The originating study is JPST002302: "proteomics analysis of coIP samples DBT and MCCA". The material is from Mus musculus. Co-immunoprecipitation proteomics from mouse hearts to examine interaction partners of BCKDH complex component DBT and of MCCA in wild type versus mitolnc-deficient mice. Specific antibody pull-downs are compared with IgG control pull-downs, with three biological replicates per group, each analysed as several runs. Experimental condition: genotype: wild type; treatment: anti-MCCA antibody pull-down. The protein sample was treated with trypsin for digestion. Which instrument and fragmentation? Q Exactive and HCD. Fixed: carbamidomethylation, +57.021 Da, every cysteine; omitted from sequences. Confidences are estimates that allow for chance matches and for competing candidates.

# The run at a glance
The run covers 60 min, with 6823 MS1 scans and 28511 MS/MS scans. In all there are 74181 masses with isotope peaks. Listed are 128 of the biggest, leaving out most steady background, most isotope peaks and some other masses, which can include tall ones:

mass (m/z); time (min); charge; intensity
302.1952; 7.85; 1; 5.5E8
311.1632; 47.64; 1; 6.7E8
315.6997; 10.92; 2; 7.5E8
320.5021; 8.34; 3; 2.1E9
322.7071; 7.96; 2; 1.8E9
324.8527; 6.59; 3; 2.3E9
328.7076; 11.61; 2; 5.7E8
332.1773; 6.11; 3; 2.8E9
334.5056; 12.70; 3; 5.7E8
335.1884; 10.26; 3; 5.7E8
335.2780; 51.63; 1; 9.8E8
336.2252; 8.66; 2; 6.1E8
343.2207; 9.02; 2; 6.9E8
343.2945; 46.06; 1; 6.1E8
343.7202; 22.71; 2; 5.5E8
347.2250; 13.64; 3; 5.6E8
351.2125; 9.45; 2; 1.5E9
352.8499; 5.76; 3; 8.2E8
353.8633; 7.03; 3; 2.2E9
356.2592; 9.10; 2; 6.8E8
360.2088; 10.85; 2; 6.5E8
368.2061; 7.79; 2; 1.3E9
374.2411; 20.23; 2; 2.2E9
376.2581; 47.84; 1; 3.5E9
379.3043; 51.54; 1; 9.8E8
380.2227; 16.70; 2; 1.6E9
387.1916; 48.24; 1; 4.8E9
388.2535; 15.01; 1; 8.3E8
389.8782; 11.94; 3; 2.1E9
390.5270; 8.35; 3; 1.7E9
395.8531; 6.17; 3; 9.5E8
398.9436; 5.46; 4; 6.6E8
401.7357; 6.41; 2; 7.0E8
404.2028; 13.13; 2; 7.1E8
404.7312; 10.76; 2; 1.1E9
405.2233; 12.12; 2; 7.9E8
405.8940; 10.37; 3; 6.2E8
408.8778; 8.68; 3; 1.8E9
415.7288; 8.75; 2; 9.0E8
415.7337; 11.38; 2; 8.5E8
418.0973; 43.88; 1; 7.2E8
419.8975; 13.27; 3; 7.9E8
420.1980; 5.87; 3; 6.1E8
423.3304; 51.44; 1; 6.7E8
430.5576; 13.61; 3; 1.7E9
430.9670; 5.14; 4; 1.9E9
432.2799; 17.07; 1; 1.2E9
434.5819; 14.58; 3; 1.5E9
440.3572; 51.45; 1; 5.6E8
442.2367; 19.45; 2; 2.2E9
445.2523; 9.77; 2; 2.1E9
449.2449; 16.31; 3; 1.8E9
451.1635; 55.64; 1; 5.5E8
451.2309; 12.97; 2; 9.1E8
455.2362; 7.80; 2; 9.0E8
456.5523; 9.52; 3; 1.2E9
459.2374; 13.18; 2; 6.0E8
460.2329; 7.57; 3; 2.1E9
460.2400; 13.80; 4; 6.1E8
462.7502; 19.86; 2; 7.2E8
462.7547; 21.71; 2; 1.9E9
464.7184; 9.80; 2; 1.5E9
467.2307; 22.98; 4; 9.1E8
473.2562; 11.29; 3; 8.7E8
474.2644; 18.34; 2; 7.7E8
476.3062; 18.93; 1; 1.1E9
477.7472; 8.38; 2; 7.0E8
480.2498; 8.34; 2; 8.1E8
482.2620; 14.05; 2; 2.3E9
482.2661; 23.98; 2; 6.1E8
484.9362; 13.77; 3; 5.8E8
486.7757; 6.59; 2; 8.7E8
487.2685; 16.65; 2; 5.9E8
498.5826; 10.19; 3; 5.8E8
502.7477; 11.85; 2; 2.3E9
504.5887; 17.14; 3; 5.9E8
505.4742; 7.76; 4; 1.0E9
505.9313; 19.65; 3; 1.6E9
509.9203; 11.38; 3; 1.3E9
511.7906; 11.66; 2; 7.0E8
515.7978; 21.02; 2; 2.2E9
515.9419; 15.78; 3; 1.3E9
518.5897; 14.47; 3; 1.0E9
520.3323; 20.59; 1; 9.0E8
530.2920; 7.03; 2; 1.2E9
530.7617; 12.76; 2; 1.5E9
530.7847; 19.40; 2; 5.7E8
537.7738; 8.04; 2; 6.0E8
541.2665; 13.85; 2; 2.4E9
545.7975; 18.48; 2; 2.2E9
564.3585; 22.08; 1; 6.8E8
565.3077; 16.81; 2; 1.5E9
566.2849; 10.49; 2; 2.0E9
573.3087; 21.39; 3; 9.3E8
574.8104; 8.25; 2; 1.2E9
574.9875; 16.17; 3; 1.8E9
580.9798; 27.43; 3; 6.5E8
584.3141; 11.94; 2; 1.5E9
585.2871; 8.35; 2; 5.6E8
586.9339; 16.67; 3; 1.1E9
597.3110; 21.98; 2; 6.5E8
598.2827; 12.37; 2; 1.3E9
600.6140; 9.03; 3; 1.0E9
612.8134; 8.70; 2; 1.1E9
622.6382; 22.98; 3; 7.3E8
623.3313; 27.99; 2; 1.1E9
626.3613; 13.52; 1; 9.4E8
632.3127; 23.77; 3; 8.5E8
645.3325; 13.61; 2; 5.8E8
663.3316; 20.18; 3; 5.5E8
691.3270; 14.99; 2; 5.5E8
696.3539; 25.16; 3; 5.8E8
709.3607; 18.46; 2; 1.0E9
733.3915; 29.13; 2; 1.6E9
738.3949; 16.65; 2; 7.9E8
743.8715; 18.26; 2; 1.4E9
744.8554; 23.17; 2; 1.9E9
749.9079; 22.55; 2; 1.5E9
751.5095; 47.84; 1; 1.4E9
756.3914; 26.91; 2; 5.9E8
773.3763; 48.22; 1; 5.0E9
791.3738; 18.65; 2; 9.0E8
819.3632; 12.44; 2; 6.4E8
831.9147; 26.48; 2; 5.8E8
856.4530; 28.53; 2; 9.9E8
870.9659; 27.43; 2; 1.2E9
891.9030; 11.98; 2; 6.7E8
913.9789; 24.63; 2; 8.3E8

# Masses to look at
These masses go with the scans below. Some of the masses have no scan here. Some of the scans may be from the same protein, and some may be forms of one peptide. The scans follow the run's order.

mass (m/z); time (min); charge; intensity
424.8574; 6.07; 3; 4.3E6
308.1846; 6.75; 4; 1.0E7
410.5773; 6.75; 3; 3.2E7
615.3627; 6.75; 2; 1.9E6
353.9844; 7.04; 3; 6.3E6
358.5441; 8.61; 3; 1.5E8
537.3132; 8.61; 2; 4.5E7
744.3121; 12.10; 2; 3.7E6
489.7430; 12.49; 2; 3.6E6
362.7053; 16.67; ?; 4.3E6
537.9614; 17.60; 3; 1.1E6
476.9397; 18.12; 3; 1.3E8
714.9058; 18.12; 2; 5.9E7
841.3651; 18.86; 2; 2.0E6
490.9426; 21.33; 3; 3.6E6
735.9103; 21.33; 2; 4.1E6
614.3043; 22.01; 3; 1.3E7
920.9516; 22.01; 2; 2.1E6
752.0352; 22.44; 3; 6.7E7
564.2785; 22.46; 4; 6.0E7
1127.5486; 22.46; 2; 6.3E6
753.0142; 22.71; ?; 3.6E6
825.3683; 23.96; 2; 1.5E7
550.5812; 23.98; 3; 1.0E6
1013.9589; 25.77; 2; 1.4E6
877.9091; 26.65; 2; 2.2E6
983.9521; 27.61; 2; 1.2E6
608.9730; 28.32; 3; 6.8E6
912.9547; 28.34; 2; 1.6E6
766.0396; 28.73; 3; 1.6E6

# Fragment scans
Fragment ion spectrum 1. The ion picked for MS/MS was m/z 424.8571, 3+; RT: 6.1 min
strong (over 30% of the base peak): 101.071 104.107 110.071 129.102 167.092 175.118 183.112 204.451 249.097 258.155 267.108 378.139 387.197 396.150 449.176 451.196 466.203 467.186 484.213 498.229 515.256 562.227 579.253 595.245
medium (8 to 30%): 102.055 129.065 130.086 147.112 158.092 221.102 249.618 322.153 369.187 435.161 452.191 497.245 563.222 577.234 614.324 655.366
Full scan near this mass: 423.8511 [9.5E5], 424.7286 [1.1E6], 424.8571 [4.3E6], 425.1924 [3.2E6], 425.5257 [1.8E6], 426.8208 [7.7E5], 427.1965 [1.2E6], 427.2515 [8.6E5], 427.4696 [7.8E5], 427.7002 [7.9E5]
Best match: [+42.0106]-SHEAQVQEM[+15.9949]R
Confidence in the match: 90%
Not ruled out: none in contention
From: Myosin-11 (Myh11, O08638)
Fragment assignments: 101.071 = imm(Q), 102.055 = a1, 110.071 = imm(H), 158.092 = y1-NH3, 175.118 = y1, 249.097 = b2-H2O, 258.155 = y2-CH4SO, 267.108 = b2, 322.153 = y2, 378.139 = b3-H2O, 387.197 = y3-CH4SO, 396.150 = b3, 449.176 = b4-H2O, 451.196 = y3, 466.203 = internal HEAQ, 467.186 = b4, 515.256 = y4-CH4SO, 562.227 = y4-NH3, 577.234 = b5-H2O, 579.253 = y4, 595.245 = b5, 614.324 = y5-CH4SO

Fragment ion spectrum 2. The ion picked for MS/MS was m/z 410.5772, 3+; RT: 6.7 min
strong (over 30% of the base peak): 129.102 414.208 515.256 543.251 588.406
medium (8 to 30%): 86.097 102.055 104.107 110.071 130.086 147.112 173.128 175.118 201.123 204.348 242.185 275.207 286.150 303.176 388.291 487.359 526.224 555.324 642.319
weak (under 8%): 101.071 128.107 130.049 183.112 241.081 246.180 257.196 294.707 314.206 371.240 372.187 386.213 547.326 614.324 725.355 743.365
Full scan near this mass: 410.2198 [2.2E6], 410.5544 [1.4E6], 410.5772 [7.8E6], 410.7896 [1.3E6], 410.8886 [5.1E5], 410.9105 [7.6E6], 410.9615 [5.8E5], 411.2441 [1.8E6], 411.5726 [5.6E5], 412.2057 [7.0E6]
Best match: REQEVTVLKK
Confidence in the match: 99%
Not ruled out: none in contention
From: Myosin-11 (Myh11, O08638)
Fragment assignments: 86.097 = imm(L/I), 101.071 = imm(Q), 102.055 = imm(E), 129.102 = y1-H2O, 130.086 = y1-NH3, 147.112 = y1, 173.128 = internal VT-CO, 183.112 = internal VT-H2O, 201.123 = internal VT, 242.185 = internal LK, 257.196 = y2-H2O, 275.207 = y2, 286.150 = b2, 294.707 = y5 2+, 314.206 = internal TVL, 372.187 = b6 2+, 386.213 = a3, 388.291 = y3, 414.208 = b3, 487.359 = y4, 515.256 = a4, 526.224 = b4-NH3, 543.251 = b4, 588.406 = y5, 614.324 = a5, 642.319 = b5, 725.355 = b6-H2O, 743.365 = b6

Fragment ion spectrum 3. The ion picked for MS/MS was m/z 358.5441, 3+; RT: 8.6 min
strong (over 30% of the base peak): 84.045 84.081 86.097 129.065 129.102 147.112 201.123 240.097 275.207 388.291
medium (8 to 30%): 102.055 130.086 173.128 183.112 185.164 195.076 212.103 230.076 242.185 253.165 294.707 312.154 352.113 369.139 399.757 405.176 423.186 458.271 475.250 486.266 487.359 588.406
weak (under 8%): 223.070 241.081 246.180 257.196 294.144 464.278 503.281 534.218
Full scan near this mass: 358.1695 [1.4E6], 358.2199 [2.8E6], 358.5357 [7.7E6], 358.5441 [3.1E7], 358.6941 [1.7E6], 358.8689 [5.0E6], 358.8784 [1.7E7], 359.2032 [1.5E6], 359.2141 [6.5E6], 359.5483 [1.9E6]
Compared with scan 2, this peptide measures about 156.10 Da lighter. Shared peaks include scan 2's y1, y2, y3, y4, y5 and y5 2+.
Best match: EQEVTVLKK
Confidence in the match: 95%
Not ruled out: none in contention
From: Myosin-11 (Myh11, O08638)
Fragment assignments: 84.045 = imm(E-H2O), 84.081 = imm(K-NH3), 86.097 = imm(L/I), 102.055 = a1, 129.102 = y1-H2O, 130.086 = y1-NH3, 147.112 = y1, 240.097 = b2-H2O, 241.081 = b2-NH3, 257.196 = y2-H2O, 275.207 = y2, 294.707 = y5 2+, 369.139 = b3-H2O, 388.291 = y3, 399.757 = y7-H2O 2+, 464.278 = y8-NH3 2+, 487.359 = y4, 588.406 = y5

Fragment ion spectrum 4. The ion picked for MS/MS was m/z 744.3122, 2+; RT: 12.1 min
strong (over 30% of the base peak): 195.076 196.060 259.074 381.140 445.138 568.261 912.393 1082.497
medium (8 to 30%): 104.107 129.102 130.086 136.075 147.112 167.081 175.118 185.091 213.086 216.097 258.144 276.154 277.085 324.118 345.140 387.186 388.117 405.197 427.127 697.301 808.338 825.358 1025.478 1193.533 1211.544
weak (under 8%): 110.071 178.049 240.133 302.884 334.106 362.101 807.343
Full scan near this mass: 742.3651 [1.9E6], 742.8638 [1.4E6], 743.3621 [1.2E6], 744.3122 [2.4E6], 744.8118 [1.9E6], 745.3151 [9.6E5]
Best match: EM[+15.9949]EGLSQQ[+0.9840]YEEK
Confidence in the match: 98%
Not ruled out: none in contention
From: Myosin-11 (Myh11, O08638)
Fragment assignments: 129.102 = y1-H2O, 130.086 = y1-NH3, 136.075 = imm(Y), 147.112 = y1, 213.086 = b2-CH4SO, 216.097 = internal SQ, 258.144 = y2-H2O, 259.074 = b2-H2O, 276.154 = y2, 277.085 = b2, 334.106 = internal M[+15.9949]EG, 345.140 = internal SQQ[+0.9840], 387.186 = y3-H2O, 388.117 = b3-H2O, 405.197 = y3, 445.138 = b4-H2O, 568.261 = y4, 697.301 = y5, 807.343 = y6-H2O, 808.338 = y6-NH3, 825.358 = y6, 912.393 = y7, 1025.478 = y8, 1082.497 = y9, 1193.533 = y10-H2O, 1211.544 = y10

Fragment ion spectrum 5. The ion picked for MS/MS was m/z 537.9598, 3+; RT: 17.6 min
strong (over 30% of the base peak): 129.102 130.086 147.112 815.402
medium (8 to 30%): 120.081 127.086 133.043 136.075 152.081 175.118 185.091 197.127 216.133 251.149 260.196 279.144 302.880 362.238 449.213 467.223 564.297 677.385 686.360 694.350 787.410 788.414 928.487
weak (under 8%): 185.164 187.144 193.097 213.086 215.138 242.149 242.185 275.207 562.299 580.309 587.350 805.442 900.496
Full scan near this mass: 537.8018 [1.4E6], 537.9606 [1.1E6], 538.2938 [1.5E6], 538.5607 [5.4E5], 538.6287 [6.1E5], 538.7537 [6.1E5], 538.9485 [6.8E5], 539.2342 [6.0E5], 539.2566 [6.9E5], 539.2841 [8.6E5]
Best match: [+42.0106]-HVSTLNIQLSDSKK
Confidence in the match: 85%
Not ruled out: none in contention
From: Myosin-11 (Myh11, O08638)
Fragment assignments: 129.102 = y1-H2O, 130.086 = y1-NH3, 147.112 = y1, 152.081 = a1, 251.149 = a2, 275.207 = y2, 279.144 = b2, 362.238 = y3, 449.213 = b4-H2O, 467.223 = b4, 562.299 = b5-H2O, 564.297 = y5, 580.309 = b5, 677.385 = y6, 694.350 = b6, 788.414 = y7-NH3, 805.442 = y7

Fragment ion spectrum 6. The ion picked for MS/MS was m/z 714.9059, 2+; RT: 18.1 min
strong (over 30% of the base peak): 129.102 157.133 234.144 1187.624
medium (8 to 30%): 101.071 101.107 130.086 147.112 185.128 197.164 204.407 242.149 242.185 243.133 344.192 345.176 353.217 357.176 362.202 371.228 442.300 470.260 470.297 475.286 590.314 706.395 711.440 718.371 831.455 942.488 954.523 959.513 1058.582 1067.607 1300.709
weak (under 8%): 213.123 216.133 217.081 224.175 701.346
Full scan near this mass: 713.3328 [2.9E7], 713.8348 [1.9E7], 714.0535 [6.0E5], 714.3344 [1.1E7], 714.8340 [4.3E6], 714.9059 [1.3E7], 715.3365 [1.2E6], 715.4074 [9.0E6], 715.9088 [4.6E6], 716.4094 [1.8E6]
Best match: KLEVQLQDLQSK
Confidence in the match: 99%
Not ruled out: none in contention
From: Myosin-11 (Myh11, O08638)
Fragment assignments: 101.071 = imm(Q), 101.107 = a1, 129.102 = y1-H2O, 130.086 = y1-NH3, 147.112 = y1, 216.133 = y2-H2O, 224.175 = b2-H2O, 234.144 = y2, 242.149 = internal QL, 242.185 = b2, 243.133 = internal LE, 344.192 = y3-H2O, 345.176 = y3-NH3, 353.217 = b3-H2O, 357.176 = internal EVQ, 362.202 = y3, 371.228 = b3, 442.300 = a4, 470.260 = internal LEVQ, 470.297 = b4, 475.286 = y4, 590.314 = y5, 701.346 = y6-NH3, 706.395 = p-NH3 2+, 711.440 = b6, 718.371 = y6, 831.455 = y7, 942.488 = y8-NH3, 954.523 = b8, 959.513 = y8, 1058.582 = y9, 1067.607 = b9, 1187.624 = y10, 1300.709 = y11

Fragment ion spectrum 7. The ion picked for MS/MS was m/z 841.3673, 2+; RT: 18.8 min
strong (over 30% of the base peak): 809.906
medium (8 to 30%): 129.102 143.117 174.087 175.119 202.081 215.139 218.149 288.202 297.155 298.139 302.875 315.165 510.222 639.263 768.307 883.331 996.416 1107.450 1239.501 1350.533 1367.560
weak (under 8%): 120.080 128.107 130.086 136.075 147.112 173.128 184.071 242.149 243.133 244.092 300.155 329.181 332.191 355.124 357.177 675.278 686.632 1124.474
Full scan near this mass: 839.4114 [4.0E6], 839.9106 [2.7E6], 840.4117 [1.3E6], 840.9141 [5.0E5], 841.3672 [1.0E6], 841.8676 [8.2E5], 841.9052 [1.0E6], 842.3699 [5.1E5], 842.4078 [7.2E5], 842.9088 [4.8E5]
Best match: NSLQDQLDEEM[+31.9898]EAK
Confidence in the match: 90%
Not ruled out: none in contention
From: Myosin-11 (Myh11, O08638)
Fragment assignments: 129.102 = y1-H2O, 130.086 = y1-NH3, 147.112 = y1, 174.087 = a2, 184.071 = b2-H2O, 202.081 = b2, 218.149 = y2, 242.149 = internal LQ, 244.092 = internal QD, 297.155 = b3-H2O, 298.139 = b3-NH3, 315.165 = b3, 329.181 = y3-H2O, 357.177 = internal LQD, 510.222 = y4, 639.263 = y5, 675.278 = y11-H2O 2+, 768.307 = y6, 883.331 = y7, 996.416 = y8, 1107.450 = y9-NH3, 1124.474 = y9, 1239.501 = y10, 1350.533 = y11-NH3, 1367.560 = y11

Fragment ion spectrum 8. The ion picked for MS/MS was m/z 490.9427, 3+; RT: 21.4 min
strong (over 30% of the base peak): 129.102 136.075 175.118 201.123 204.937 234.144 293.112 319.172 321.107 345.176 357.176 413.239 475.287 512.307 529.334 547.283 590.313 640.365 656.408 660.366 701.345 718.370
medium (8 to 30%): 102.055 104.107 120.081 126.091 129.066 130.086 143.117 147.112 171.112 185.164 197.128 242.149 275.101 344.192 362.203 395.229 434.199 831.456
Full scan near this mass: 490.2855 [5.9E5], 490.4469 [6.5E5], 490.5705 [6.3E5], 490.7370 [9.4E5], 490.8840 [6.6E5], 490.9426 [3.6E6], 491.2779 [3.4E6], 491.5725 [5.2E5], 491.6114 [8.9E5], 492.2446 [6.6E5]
Relative to scan 6, the neutral mass is about 42.01 Da heavier. Recurring here: scan 6's y1, y2, y3, y4, y5, y6 and y7. Shifted by that mass: scan 6's b3 to 413.239, b4 to 512.307.
Best match: [+42.0106]-KLEVQLQDLQSK
Confidence in the match: 90%
Not ruled out: none in contention
From: Myosin-11 (Myh11, O08638)
Fragment assignments: 102.055 = imm(E), 129.102 = y1-H2O, 130.086 = y1-NH3, 143.117 = a1, 147.112 = y1, 171.112 = b1, 234.144 = y2, 242.149 = internal QL, 344.192 = y3-H2O, 345.176 = y3-NH3, 357.176 = internal EVQ, 362.203 = y3, 395.229 = b3-H2O, 413.239 = b3, 475.287 = y4, 512.307 = b4, 590.313 = y5, 640.365 = b5, 701.345 = y6-NH3, 718.370 = y6, 831.456 = y7

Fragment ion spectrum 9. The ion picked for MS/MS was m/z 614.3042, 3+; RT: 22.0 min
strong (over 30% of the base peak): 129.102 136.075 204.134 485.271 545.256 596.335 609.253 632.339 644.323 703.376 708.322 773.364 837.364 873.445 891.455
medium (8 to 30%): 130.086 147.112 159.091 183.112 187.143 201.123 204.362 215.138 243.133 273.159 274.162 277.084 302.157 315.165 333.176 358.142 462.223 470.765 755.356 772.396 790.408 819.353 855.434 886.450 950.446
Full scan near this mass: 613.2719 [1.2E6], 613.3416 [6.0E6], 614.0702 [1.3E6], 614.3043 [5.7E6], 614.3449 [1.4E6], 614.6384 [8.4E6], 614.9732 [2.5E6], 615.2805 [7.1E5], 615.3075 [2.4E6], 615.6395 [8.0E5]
Best match: KLQDFASTIEVM[+15.9949]EEGK
Confidence in the match: 99%
Not ruled out: none in contention
From: Myosin-11 (Myh11, O08638)
Fragment assignments: 129.102 = y1-H2O, 130.086 = y1-NH3, 147.112 = y1, 187.143 = internal TI-CO, 204.134 = y2, 215.138 = internal TI, 243.133 = internal IE, 277.084 = internal M[+15.9949]E, 315.165 = y3-H2O, 333.176 = y3, 462.223 = y4, 485.271 = b4, 545.256 = y5-CH4SO, 609.253 = y5, 632.339 = b5, 644.323 = y6-CH4SO, 703.376 = b6, 708.322 = y6, 772.396 = b7-H2O, 773.364 = y7-CH4SO, 790.408 = b7, 819.353 = y7-H2O, 837.364 = y7, 873.445 = b8-H2O, 886.450 = y8-CH4SO, 891.455 = b8, 950.446 = y8

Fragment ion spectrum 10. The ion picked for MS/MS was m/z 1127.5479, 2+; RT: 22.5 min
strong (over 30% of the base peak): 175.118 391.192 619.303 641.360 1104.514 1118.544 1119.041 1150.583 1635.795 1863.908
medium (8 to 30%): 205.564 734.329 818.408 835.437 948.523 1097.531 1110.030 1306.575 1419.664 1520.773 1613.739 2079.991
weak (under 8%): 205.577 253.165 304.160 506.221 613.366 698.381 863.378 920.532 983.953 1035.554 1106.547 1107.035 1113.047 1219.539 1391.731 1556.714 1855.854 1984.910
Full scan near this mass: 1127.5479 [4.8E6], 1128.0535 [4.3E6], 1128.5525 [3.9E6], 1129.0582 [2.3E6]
Best match: IRELEGHISDLQEDLDSER
Confidence in the match: 99%
Not ruled out: none in contention
From: Myosin-11 (Myh11, O08638)
Fragment assignments: 175.118 = y1, 253.165 = b2-NH3, 304.160 = y2, 391.192 = y3, 506.221 = y4, 613.366 = a5, 619.303 = y5, 641.360 = b5, 698.381 = b6, 734.329 = y6, 818.408 = b14 2+, 835.437 = b7, 863.378 = y7, 920.532 = a8, 948.523 = b8, 983.953 = y17-H2O 2+, 1035.554 = b9, 1104.514 = y9, 1118.544 = p-H2O 2+, 1119.041 = p-NH3 2+, 1150.583 = b10, 1219.539 = y10, 1306.575 = y11, 1391.731 = b12, 1419.664 = y12, 1520.773 = b13, 1556.714 = y13, 1613.739 = y14, 1635.795 = b14, 1855.854 = y16, 1863.908 = b16, 1984.910 = y17, 2079.991 = b18

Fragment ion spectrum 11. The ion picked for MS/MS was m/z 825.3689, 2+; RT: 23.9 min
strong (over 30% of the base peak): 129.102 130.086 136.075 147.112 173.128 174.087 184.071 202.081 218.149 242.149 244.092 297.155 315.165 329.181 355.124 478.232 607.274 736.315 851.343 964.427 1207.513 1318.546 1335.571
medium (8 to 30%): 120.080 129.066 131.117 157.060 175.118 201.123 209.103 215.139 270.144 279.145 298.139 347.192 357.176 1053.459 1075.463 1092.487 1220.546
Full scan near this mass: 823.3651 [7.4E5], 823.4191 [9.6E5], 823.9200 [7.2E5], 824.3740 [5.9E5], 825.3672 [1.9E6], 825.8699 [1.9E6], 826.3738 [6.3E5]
Compared with scan 7, this peptide measures about 32.00 Da lighter. Shared peaks include that scan's b2, b3, y1 and y2. Shifted by that mass: that scan's y4 to 478.232, y5 to 607.274, y6 to 736.315, y7 to 851.343, y8 to 964.427.
Best match: NSLQDQLDEEMEAK
Confidence in the match: 99%
Not ruled out: none in contention
From: Myosin-11 (Myh11, O08638)
Fragment assignments: 129.102 = y1-H2O, 130.086 = y1-NH3, 147.112 = y1, 174.087 = a2, 184.071 = b2-H2O, 201.123 = y2-NH3, 202.081 = b2, 218.149 = y2, 242.149 = internal LQ, 244.092 = internal QD, 297.155 = b3-H2O, 298.139 = b3-NH3, 315.165 = b3, 329.181 = y3-H2O, 347.192 = y3, 357.176 = internal LQD, 478.232 = y4, 607.274 = y5, 736.315 = y6, 851.343 = y7, 964.427 = y8, 1075.463 = y9-NH3, 1092.487 = y9, 1207.513 = y10, 1318.546 = y11-NH3, 1335.571 = y11

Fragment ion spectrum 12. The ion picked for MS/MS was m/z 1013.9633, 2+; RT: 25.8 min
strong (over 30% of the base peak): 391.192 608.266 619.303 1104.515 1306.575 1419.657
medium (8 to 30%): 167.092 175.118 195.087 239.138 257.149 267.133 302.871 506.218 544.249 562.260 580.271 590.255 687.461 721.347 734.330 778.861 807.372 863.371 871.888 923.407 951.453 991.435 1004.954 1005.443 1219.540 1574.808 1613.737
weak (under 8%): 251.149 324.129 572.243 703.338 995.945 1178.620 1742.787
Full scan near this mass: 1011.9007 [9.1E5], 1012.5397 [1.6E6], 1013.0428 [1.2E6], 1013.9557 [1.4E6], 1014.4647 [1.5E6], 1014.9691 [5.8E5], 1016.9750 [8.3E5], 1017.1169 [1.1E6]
Relative to scan 10, the neutral mass is about 227.17 Da lighter. Shared peaks include scan 10's y5, y6, y7, y9, y10, y11, y12 and y14. Moved by the same mass: that scan's b7 to 608.266 (b5 here), b8 to 721.347 (b6 here), b10 to 923.407 (b8 here).
Best match: [+42.0106]-ELEGHISDLQEDLDSER
Confidence in the match: 80%
Not ruled out: none in contention
From: Myosin-11 (Myh11, O08638), if the peptide is right
Fragment assignments: 167.092 = internal GH-CO, 175.118 = y1, 195.087 = internal GH, 251.149 = internal HI, 257.149 = a2, 267.133 = b2-H2O, 324.129 = internal EGH, 391.192 = y3, 506.218 = y4, 544.249 = y9-NH3 2+, 580.271 = a5, 590.255 = b5-H2O, 608.266 = b5, 619.303 = y5, 703.338 = b6-H2O, 721.347 = b6, 734.330 = y6, 778.861 = y13 2+, 807.372 = y14 2+, 863.371 = y7, 871.888 = y15 2+, 923.407 = b8, 991.435 = y8, 1004.954 = p-H2O 2+, 1005.443 = p-NH3 2+, 1104.515 = y9, 1219.540 = y10, 1306.575 = y11, 1419.657 = y12, 1613.737 = y14, 1742.787 = y15

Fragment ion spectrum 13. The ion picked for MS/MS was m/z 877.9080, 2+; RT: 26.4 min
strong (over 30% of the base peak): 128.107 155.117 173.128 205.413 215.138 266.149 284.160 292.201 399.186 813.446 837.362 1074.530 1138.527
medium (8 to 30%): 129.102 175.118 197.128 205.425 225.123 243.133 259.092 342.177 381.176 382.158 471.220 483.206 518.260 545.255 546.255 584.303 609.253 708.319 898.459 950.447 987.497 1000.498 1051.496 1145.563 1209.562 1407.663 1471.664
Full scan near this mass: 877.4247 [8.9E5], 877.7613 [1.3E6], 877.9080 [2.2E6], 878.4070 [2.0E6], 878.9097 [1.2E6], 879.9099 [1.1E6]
Against scan 9, this peptide measures about 86.09 Da lighter. Recurring here: that scan's y5, y6, y7 and y8. Moved by the same mass: scan 9's b4 to 399.186 (b3 here), b5 to 546.255 (b4 here).
Best match: [+42.0106]-LQDFASTIEVM[+15.9949]EEGK
Confidence in the match: 80%
Not ruled out: none in contention
From: Myosin-11 (Myh11, O08638), if the peptide is right
Fragment assignments: 128.107 = a1, 129.102 = y1-H2O, 197.128 = internal TI-H2O, 215.138 = internal TI, 225.123 = internal IE-H2O, 243.133 = internal IE, 259.092 = internal EE, 266.149 = b2-H2O, 284.160 = b2, 381.176 = b3-H2O, 382.158 = b3-NH3, 399.186 = b3, 518.260 = a4, 545.255 = y5-CH4SO, 546.255 = b4, 609.253 = y5, 708.319 = y6, 837.362 = y7, 950.447 = y8, 987.497 = y9-CH4SO, 1051.496 = y9, 1074.530 = y10-CH4SO, 1138.527 = y10, 1145.563 = y11-CH4SO, 1209.562 = y11, 1407.663 = y13-CH4SO, 1471.664 = y13

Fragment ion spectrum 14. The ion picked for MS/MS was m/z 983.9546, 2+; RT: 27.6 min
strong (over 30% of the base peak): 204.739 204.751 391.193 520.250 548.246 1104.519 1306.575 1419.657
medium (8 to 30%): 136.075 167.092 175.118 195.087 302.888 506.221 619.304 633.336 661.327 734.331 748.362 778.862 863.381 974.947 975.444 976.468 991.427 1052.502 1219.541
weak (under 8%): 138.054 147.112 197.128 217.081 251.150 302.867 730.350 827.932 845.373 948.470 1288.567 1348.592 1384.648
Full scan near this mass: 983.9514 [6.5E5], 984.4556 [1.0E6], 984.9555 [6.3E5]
Best match: ELE[-18.0106]GHISDLQEDLDSER
Confidence in the match: 45%
Not ruled out: E[-18.0106]LEGHISDLQEDLDSER (confidence 45%)
From: Myosin-11 (Myh11, O08638)
Fragment assignments for the first candidate: 167.092 = internal GH-CO, 175.118 = y1, 195.087 = internal GH, 217.081 = internal SE, 251.150 = internal HI, 391.193 = y3, 506.221 = y4, 520.250 = a5, 548.246 = b5, 619.304 = y5, 633.336 = a6, 661.327 = b6, 730.350 = b7-H2O, 734.331 = y6, 748.362 = b7, 778.862 = y13 2+, 845.373 = b8-H2O, 863.381 = b8, 948.470 = a9, 974.947 = p-H2O 2+, 975.444 = p-NH3 2+, 976.468 = b9, 991.427 = y8, 1104.519 = b10, 1219.541 = y10, 1288.567 = y11-H2O, 1306.575 = y11, 1348.592 = b12, 1419.657 = y12

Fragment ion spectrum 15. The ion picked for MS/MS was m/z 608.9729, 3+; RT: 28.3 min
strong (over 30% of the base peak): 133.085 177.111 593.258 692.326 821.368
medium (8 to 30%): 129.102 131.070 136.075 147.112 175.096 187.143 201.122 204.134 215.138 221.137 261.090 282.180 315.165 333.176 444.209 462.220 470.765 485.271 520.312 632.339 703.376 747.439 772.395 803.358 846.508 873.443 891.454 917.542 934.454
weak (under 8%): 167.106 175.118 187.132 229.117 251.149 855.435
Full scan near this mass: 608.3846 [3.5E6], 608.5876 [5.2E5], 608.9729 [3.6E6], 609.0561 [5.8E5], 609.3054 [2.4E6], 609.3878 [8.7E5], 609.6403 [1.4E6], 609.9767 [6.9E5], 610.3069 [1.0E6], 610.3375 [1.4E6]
Against scan 9, the neutral mass is about 15.99 Da lighter. The peaks in common include that scan's b4, b5, b6, b8, y1, y2, y3 and y4. Moved by the same mass: scan 9's y5 to 593.258, y6 to 692.326, y7 to 821.368, y8 to 934.454.
Best match: KLQDFASTIEVMEEGK
Confidence in the match: 99%
Not ruled out: none in contention
From: Myosin-11 (Myh11, O08638)
Fragment assignments: 129.102 = y1-H2O, 147.112 = y1, 177.111 = b3-NH3 2+, 187.143 = internal TI-CO, 201.122 = internal EV-CO, 204.134 = y2, 215.138 = internal TI, 229.117 = internal EV, 261.090 = internal ME, 315.165 = y3-H2O, 333.176 = y3, 444.209 = y4-H2O, 462.220 = y4, 485.271 = b4, 593.258 = y5, 632.339 = b5, 692.326 = y6, 703.376 = b6, 772.395 = b7-H2O, 803.358 = y7-H2O, 821.368 = y7, 873.443 = b8-H2O, 891.454 = b8, 934.454 = y8
Looks chimeric with: VSLAVLNPYIK (2+, m/z 608.87): 520.312 = y4, 747.439 = y6, 846.508 = y7, 917.542 = y8

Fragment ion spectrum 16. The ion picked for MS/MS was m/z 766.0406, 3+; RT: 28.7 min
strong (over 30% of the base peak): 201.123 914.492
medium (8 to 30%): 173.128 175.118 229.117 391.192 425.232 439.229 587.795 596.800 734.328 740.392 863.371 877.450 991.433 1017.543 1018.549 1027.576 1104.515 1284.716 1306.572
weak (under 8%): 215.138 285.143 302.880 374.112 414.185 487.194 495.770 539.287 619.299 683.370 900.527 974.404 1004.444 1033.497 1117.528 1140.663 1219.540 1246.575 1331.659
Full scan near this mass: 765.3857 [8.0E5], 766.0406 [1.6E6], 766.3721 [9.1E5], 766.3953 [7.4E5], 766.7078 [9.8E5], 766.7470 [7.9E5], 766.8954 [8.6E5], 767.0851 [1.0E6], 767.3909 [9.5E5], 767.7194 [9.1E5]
Compared with scan 10, the neutral mass is about 42.02 Da heavier. The peaks in common include scan 10's y1, y3, y5, y6, y7, y9, y10 and y11. Moved by the same mass: that scan's b5 to 683.370, b6 to 740.392, b7 to 877.450.
Best match: [+42.0106]-IRELEGHISDLQEDLDSER
Confidence in the match: 85%
Not ruled out: none in contention
From: Myosin-11 (Myh11, O08638)
Fragment assignments: 173.128 = internal IS-CO, 175.118 = y1, 201.123 = internal IS, 229.117 = internal DL, 391.192 = y3, 439.229 = b7 2+, 495.770 = b8 2+, 539.287 = b9 2+, 587.795 = b10-H2O 2+, 596.800 = b10 2+, 619.299 = y5, 683.370 = b5, 734.328 = y6, 740.392 = b6, 863.371 = y7, 877.450 = b7, 974.404 = y8-NH3, 991.433 = y8, 1104.515 = y9, 1219.540 = y10, 1306.572 = y11

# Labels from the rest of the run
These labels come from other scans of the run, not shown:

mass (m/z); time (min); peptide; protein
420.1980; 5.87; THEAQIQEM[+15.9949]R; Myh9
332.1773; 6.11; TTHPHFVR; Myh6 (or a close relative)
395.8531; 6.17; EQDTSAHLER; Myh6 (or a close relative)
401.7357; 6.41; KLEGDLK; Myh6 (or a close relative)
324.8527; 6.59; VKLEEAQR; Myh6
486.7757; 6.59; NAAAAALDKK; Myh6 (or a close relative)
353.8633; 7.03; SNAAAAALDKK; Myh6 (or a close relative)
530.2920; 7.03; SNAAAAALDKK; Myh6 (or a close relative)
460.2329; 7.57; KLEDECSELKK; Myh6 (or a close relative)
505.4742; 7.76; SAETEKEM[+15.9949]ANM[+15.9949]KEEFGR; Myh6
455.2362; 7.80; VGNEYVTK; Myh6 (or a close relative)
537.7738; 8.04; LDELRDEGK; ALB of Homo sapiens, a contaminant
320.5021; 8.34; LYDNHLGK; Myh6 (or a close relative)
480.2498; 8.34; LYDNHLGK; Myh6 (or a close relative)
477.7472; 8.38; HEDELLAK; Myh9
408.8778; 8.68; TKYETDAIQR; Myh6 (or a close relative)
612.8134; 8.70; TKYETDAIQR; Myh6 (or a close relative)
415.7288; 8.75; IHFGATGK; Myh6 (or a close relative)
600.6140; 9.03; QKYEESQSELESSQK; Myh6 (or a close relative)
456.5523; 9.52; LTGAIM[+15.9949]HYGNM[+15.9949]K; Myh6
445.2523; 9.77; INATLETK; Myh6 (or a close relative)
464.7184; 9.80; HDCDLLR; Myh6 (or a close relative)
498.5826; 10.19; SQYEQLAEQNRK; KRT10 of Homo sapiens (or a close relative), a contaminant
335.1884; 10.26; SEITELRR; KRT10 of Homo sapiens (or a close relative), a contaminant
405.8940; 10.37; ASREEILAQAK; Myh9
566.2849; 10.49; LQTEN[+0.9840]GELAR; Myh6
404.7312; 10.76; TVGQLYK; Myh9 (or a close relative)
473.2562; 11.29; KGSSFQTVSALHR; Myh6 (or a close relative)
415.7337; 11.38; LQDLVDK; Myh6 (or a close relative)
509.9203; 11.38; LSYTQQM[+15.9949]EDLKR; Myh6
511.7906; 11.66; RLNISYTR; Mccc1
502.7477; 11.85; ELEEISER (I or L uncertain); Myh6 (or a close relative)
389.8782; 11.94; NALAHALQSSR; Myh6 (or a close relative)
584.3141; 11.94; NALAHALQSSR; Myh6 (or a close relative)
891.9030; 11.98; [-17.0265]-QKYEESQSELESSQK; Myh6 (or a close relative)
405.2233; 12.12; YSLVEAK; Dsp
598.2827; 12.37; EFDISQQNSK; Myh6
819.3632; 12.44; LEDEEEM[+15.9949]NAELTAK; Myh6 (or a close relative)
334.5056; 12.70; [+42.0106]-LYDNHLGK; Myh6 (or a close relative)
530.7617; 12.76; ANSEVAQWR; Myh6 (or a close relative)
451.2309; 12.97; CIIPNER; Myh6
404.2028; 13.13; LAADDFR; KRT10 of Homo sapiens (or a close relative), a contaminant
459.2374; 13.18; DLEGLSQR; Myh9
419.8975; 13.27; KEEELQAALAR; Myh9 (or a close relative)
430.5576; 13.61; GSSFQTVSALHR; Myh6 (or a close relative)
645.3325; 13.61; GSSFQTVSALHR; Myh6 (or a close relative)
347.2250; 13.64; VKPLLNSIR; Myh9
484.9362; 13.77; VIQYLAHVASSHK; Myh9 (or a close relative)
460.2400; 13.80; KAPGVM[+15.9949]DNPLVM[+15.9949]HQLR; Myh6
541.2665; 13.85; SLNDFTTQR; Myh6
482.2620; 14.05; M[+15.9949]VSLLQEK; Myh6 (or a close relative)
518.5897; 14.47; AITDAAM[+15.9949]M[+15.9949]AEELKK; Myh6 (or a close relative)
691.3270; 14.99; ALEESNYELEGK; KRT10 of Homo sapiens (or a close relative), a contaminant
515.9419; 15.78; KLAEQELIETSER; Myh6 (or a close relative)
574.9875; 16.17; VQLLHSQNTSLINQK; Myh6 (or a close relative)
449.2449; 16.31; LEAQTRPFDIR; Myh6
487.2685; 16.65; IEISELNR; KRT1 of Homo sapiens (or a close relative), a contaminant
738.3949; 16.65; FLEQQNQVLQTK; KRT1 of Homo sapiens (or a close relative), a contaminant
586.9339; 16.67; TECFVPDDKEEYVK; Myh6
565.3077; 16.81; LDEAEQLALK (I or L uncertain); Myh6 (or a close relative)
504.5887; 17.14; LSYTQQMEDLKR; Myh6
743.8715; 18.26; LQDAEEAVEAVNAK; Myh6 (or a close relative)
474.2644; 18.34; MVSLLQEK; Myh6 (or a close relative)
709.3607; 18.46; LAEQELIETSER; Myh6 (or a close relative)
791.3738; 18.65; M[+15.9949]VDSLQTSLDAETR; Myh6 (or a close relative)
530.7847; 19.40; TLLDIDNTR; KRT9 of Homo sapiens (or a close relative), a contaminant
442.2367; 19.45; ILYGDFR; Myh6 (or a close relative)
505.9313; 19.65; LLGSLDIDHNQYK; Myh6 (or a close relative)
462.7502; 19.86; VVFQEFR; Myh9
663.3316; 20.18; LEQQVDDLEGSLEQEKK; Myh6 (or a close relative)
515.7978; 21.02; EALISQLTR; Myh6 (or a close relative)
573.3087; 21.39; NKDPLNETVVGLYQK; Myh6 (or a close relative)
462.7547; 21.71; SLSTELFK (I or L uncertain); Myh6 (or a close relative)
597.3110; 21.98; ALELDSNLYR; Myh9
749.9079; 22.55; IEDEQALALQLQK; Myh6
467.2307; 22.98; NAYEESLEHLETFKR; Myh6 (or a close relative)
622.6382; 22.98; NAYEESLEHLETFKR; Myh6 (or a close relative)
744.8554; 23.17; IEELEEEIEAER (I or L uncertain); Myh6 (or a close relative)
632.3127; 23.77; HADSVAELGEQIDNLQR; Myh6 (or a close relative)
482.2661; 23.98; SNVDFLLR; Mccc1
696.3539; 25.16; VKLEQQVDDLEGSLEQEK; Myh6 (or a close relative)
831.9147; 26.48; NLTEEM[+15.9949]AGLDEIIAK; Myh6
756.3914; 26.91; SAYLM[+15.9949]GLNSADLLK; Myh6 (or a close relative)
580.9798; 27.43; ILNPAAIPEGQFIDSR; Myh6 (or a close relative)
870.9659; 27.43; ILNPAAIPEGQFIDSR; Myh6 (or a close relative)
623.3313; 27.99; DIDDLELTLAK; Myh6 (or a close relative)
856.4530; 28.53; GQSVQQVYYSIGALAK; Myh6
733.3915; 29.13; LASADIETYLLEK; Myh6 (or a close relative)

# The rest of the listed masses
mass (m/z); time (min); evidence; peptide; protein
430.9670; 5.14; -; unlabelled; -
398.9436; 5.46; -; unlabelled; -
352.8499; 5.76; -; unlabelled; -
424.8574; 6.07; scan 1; [+42.0106]-SHEAQVQEM[+15.9949]R; Myh11
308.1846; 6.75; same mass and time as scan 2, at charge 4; REQEVTVLKK; Myh11
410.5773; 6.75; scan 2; REQEVTVLKK; Myh11
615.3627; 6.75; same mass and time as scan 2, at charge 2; REQEVTVLKK; Myh11
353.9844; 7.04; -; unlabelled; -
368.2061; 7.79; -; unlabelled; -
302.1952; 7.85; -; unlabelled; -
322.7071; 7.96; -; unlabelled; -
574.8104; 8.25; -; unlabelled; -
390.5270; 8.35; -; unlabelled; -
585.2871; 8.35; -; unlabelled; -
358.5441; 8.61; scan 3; EQEVTVLKK; Myh11
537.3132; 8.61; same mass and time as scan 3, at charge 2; EQEVTVLKK; Myh11
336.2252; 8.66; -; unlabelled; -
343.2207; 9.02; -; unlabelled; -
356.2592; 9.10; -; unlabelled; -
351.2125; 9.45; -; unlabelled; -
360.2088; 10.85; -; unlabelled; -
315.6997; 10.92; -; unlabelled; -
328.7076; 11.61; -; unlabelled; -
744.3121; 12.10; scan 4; EM[+15.9949]EGLSQQ[+0.9840]YEEK; Myh11
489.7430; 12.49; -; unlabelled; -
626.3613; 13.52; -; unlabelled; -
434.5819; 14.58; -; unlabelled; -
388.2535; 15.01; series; probably an ethoxylated polymer, one of a series 44.026 Da apart in neutral mass; -
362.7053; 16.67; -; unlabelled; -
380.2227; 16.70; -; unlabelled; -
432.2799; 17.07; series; probably an ethoxylated polymer, one of a series 44.026 Da apart in neutral mass; -
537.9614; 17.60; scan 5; [+42.0106]-HVSTLNIQLSDSKK; Myh11
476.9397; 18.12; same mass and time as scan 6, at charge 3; KLEVQLQDLQSK; Myh11
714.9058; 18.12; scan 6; KLEVQLQDLQSK; Myh11
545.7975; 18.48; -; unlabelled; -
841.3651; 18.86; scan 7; NSLQDQLDEEM[+31.9898]EAK; Myh11
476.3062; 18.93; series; probably an ethoxylated polymer, one of a series 44.026 Da apart in neutral mass; -
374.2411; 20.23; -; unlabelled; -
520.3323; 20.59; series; probably an ethoxylated polymer, one of a series 44.026 Da apart in neutral mass; -
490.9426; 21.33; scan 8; [+42.0106]-KLEVQLQDLQSK; Myh11
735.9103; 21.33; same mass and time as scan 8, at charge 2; [+42.0106]-KLEVQLQDLQSK; Myh11
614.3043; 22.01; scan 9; KLQDFASTIEVM[+15.9949]EEGK; Myh11
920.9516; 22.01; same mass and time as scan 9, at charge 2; KLQDFASTIEVM[+15.9949]EEGK; Myh11
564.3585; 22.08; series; probably an ethoxylated polymer, one of a series 44.026 Da apart in neutral mass; -
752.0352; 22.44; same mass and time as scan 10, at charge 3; IRELEGHISDLQEDLDSER; Myh11
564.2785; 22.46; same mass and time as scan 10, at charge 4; IRELEGHISDLQEDLDSER; Myh11
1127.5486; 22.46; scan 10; IRELEGHISDLQEDLDSER; Myh11
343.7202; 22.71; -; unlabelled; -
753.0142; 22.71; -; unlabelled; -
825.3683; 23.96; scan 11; NSLQDQLDEEMEAK; Myh11
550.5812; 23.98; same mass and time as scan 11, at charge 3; NSLQDQLDEEMEAK; Myh11
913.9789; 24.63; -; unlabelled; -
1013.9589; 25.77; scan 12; [+42.0106]-ELEGHISDLQEDLDSER (uncertain); Myh11, if the peptide is right
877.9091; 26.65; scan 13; [+42.0106]-LQDFASTIEVM[+15.9949]EEGK (uncertain); Myh11, if the peptide is right
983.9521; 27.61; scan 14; ELE[-18.0106]GHISDLQEDLDSER (site uncertain); Myh11
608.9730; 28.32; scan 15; KLQDFASTIEVMEEGK; Myh11
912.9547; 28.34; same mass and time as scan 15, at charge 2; KLQDFASTIEVMEEGK; Myh11
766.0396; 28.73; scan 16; [+42.0106]-IRELEGHISDLQEDLDSER; Myh11
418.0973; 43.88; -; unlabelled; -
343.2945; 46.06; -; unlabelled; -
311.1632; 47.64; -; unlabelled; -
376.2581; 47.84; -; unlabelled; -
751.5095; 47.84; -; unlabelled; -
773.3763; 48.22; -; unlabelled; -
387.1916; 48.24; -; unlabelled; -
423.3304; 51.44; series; probably an ethoxylated polymer, one of a series 44.026 Da apart in neutral mass; -
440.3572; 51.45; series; probably an ethoxylated polymer, one of a series 44.026 Da apart in neutral mass; -
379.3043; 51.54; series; probably an ethoxylated polymer, one of a series 44.026 Da apart in neutral mass; -
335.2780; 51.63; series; probably an ethoxylated polymer, one of a series 44.026 Da apart in neutral mass; -
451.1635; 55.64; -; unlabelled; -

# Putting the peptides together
- Scans 1, 2, 3, 4, 5, 6, 7, 8, 9, 10, 11, 14, 15 and 16: 10 peptides of Myosin-11 (Myh11, O08638). These scans cover residues 1113-1131, 1172-1181, 1189-1198, 1256-1267, 1346-1359, 1365-1394 and 1400-1411 of its 1972 residues. Scans 12 and 13 may belong here too.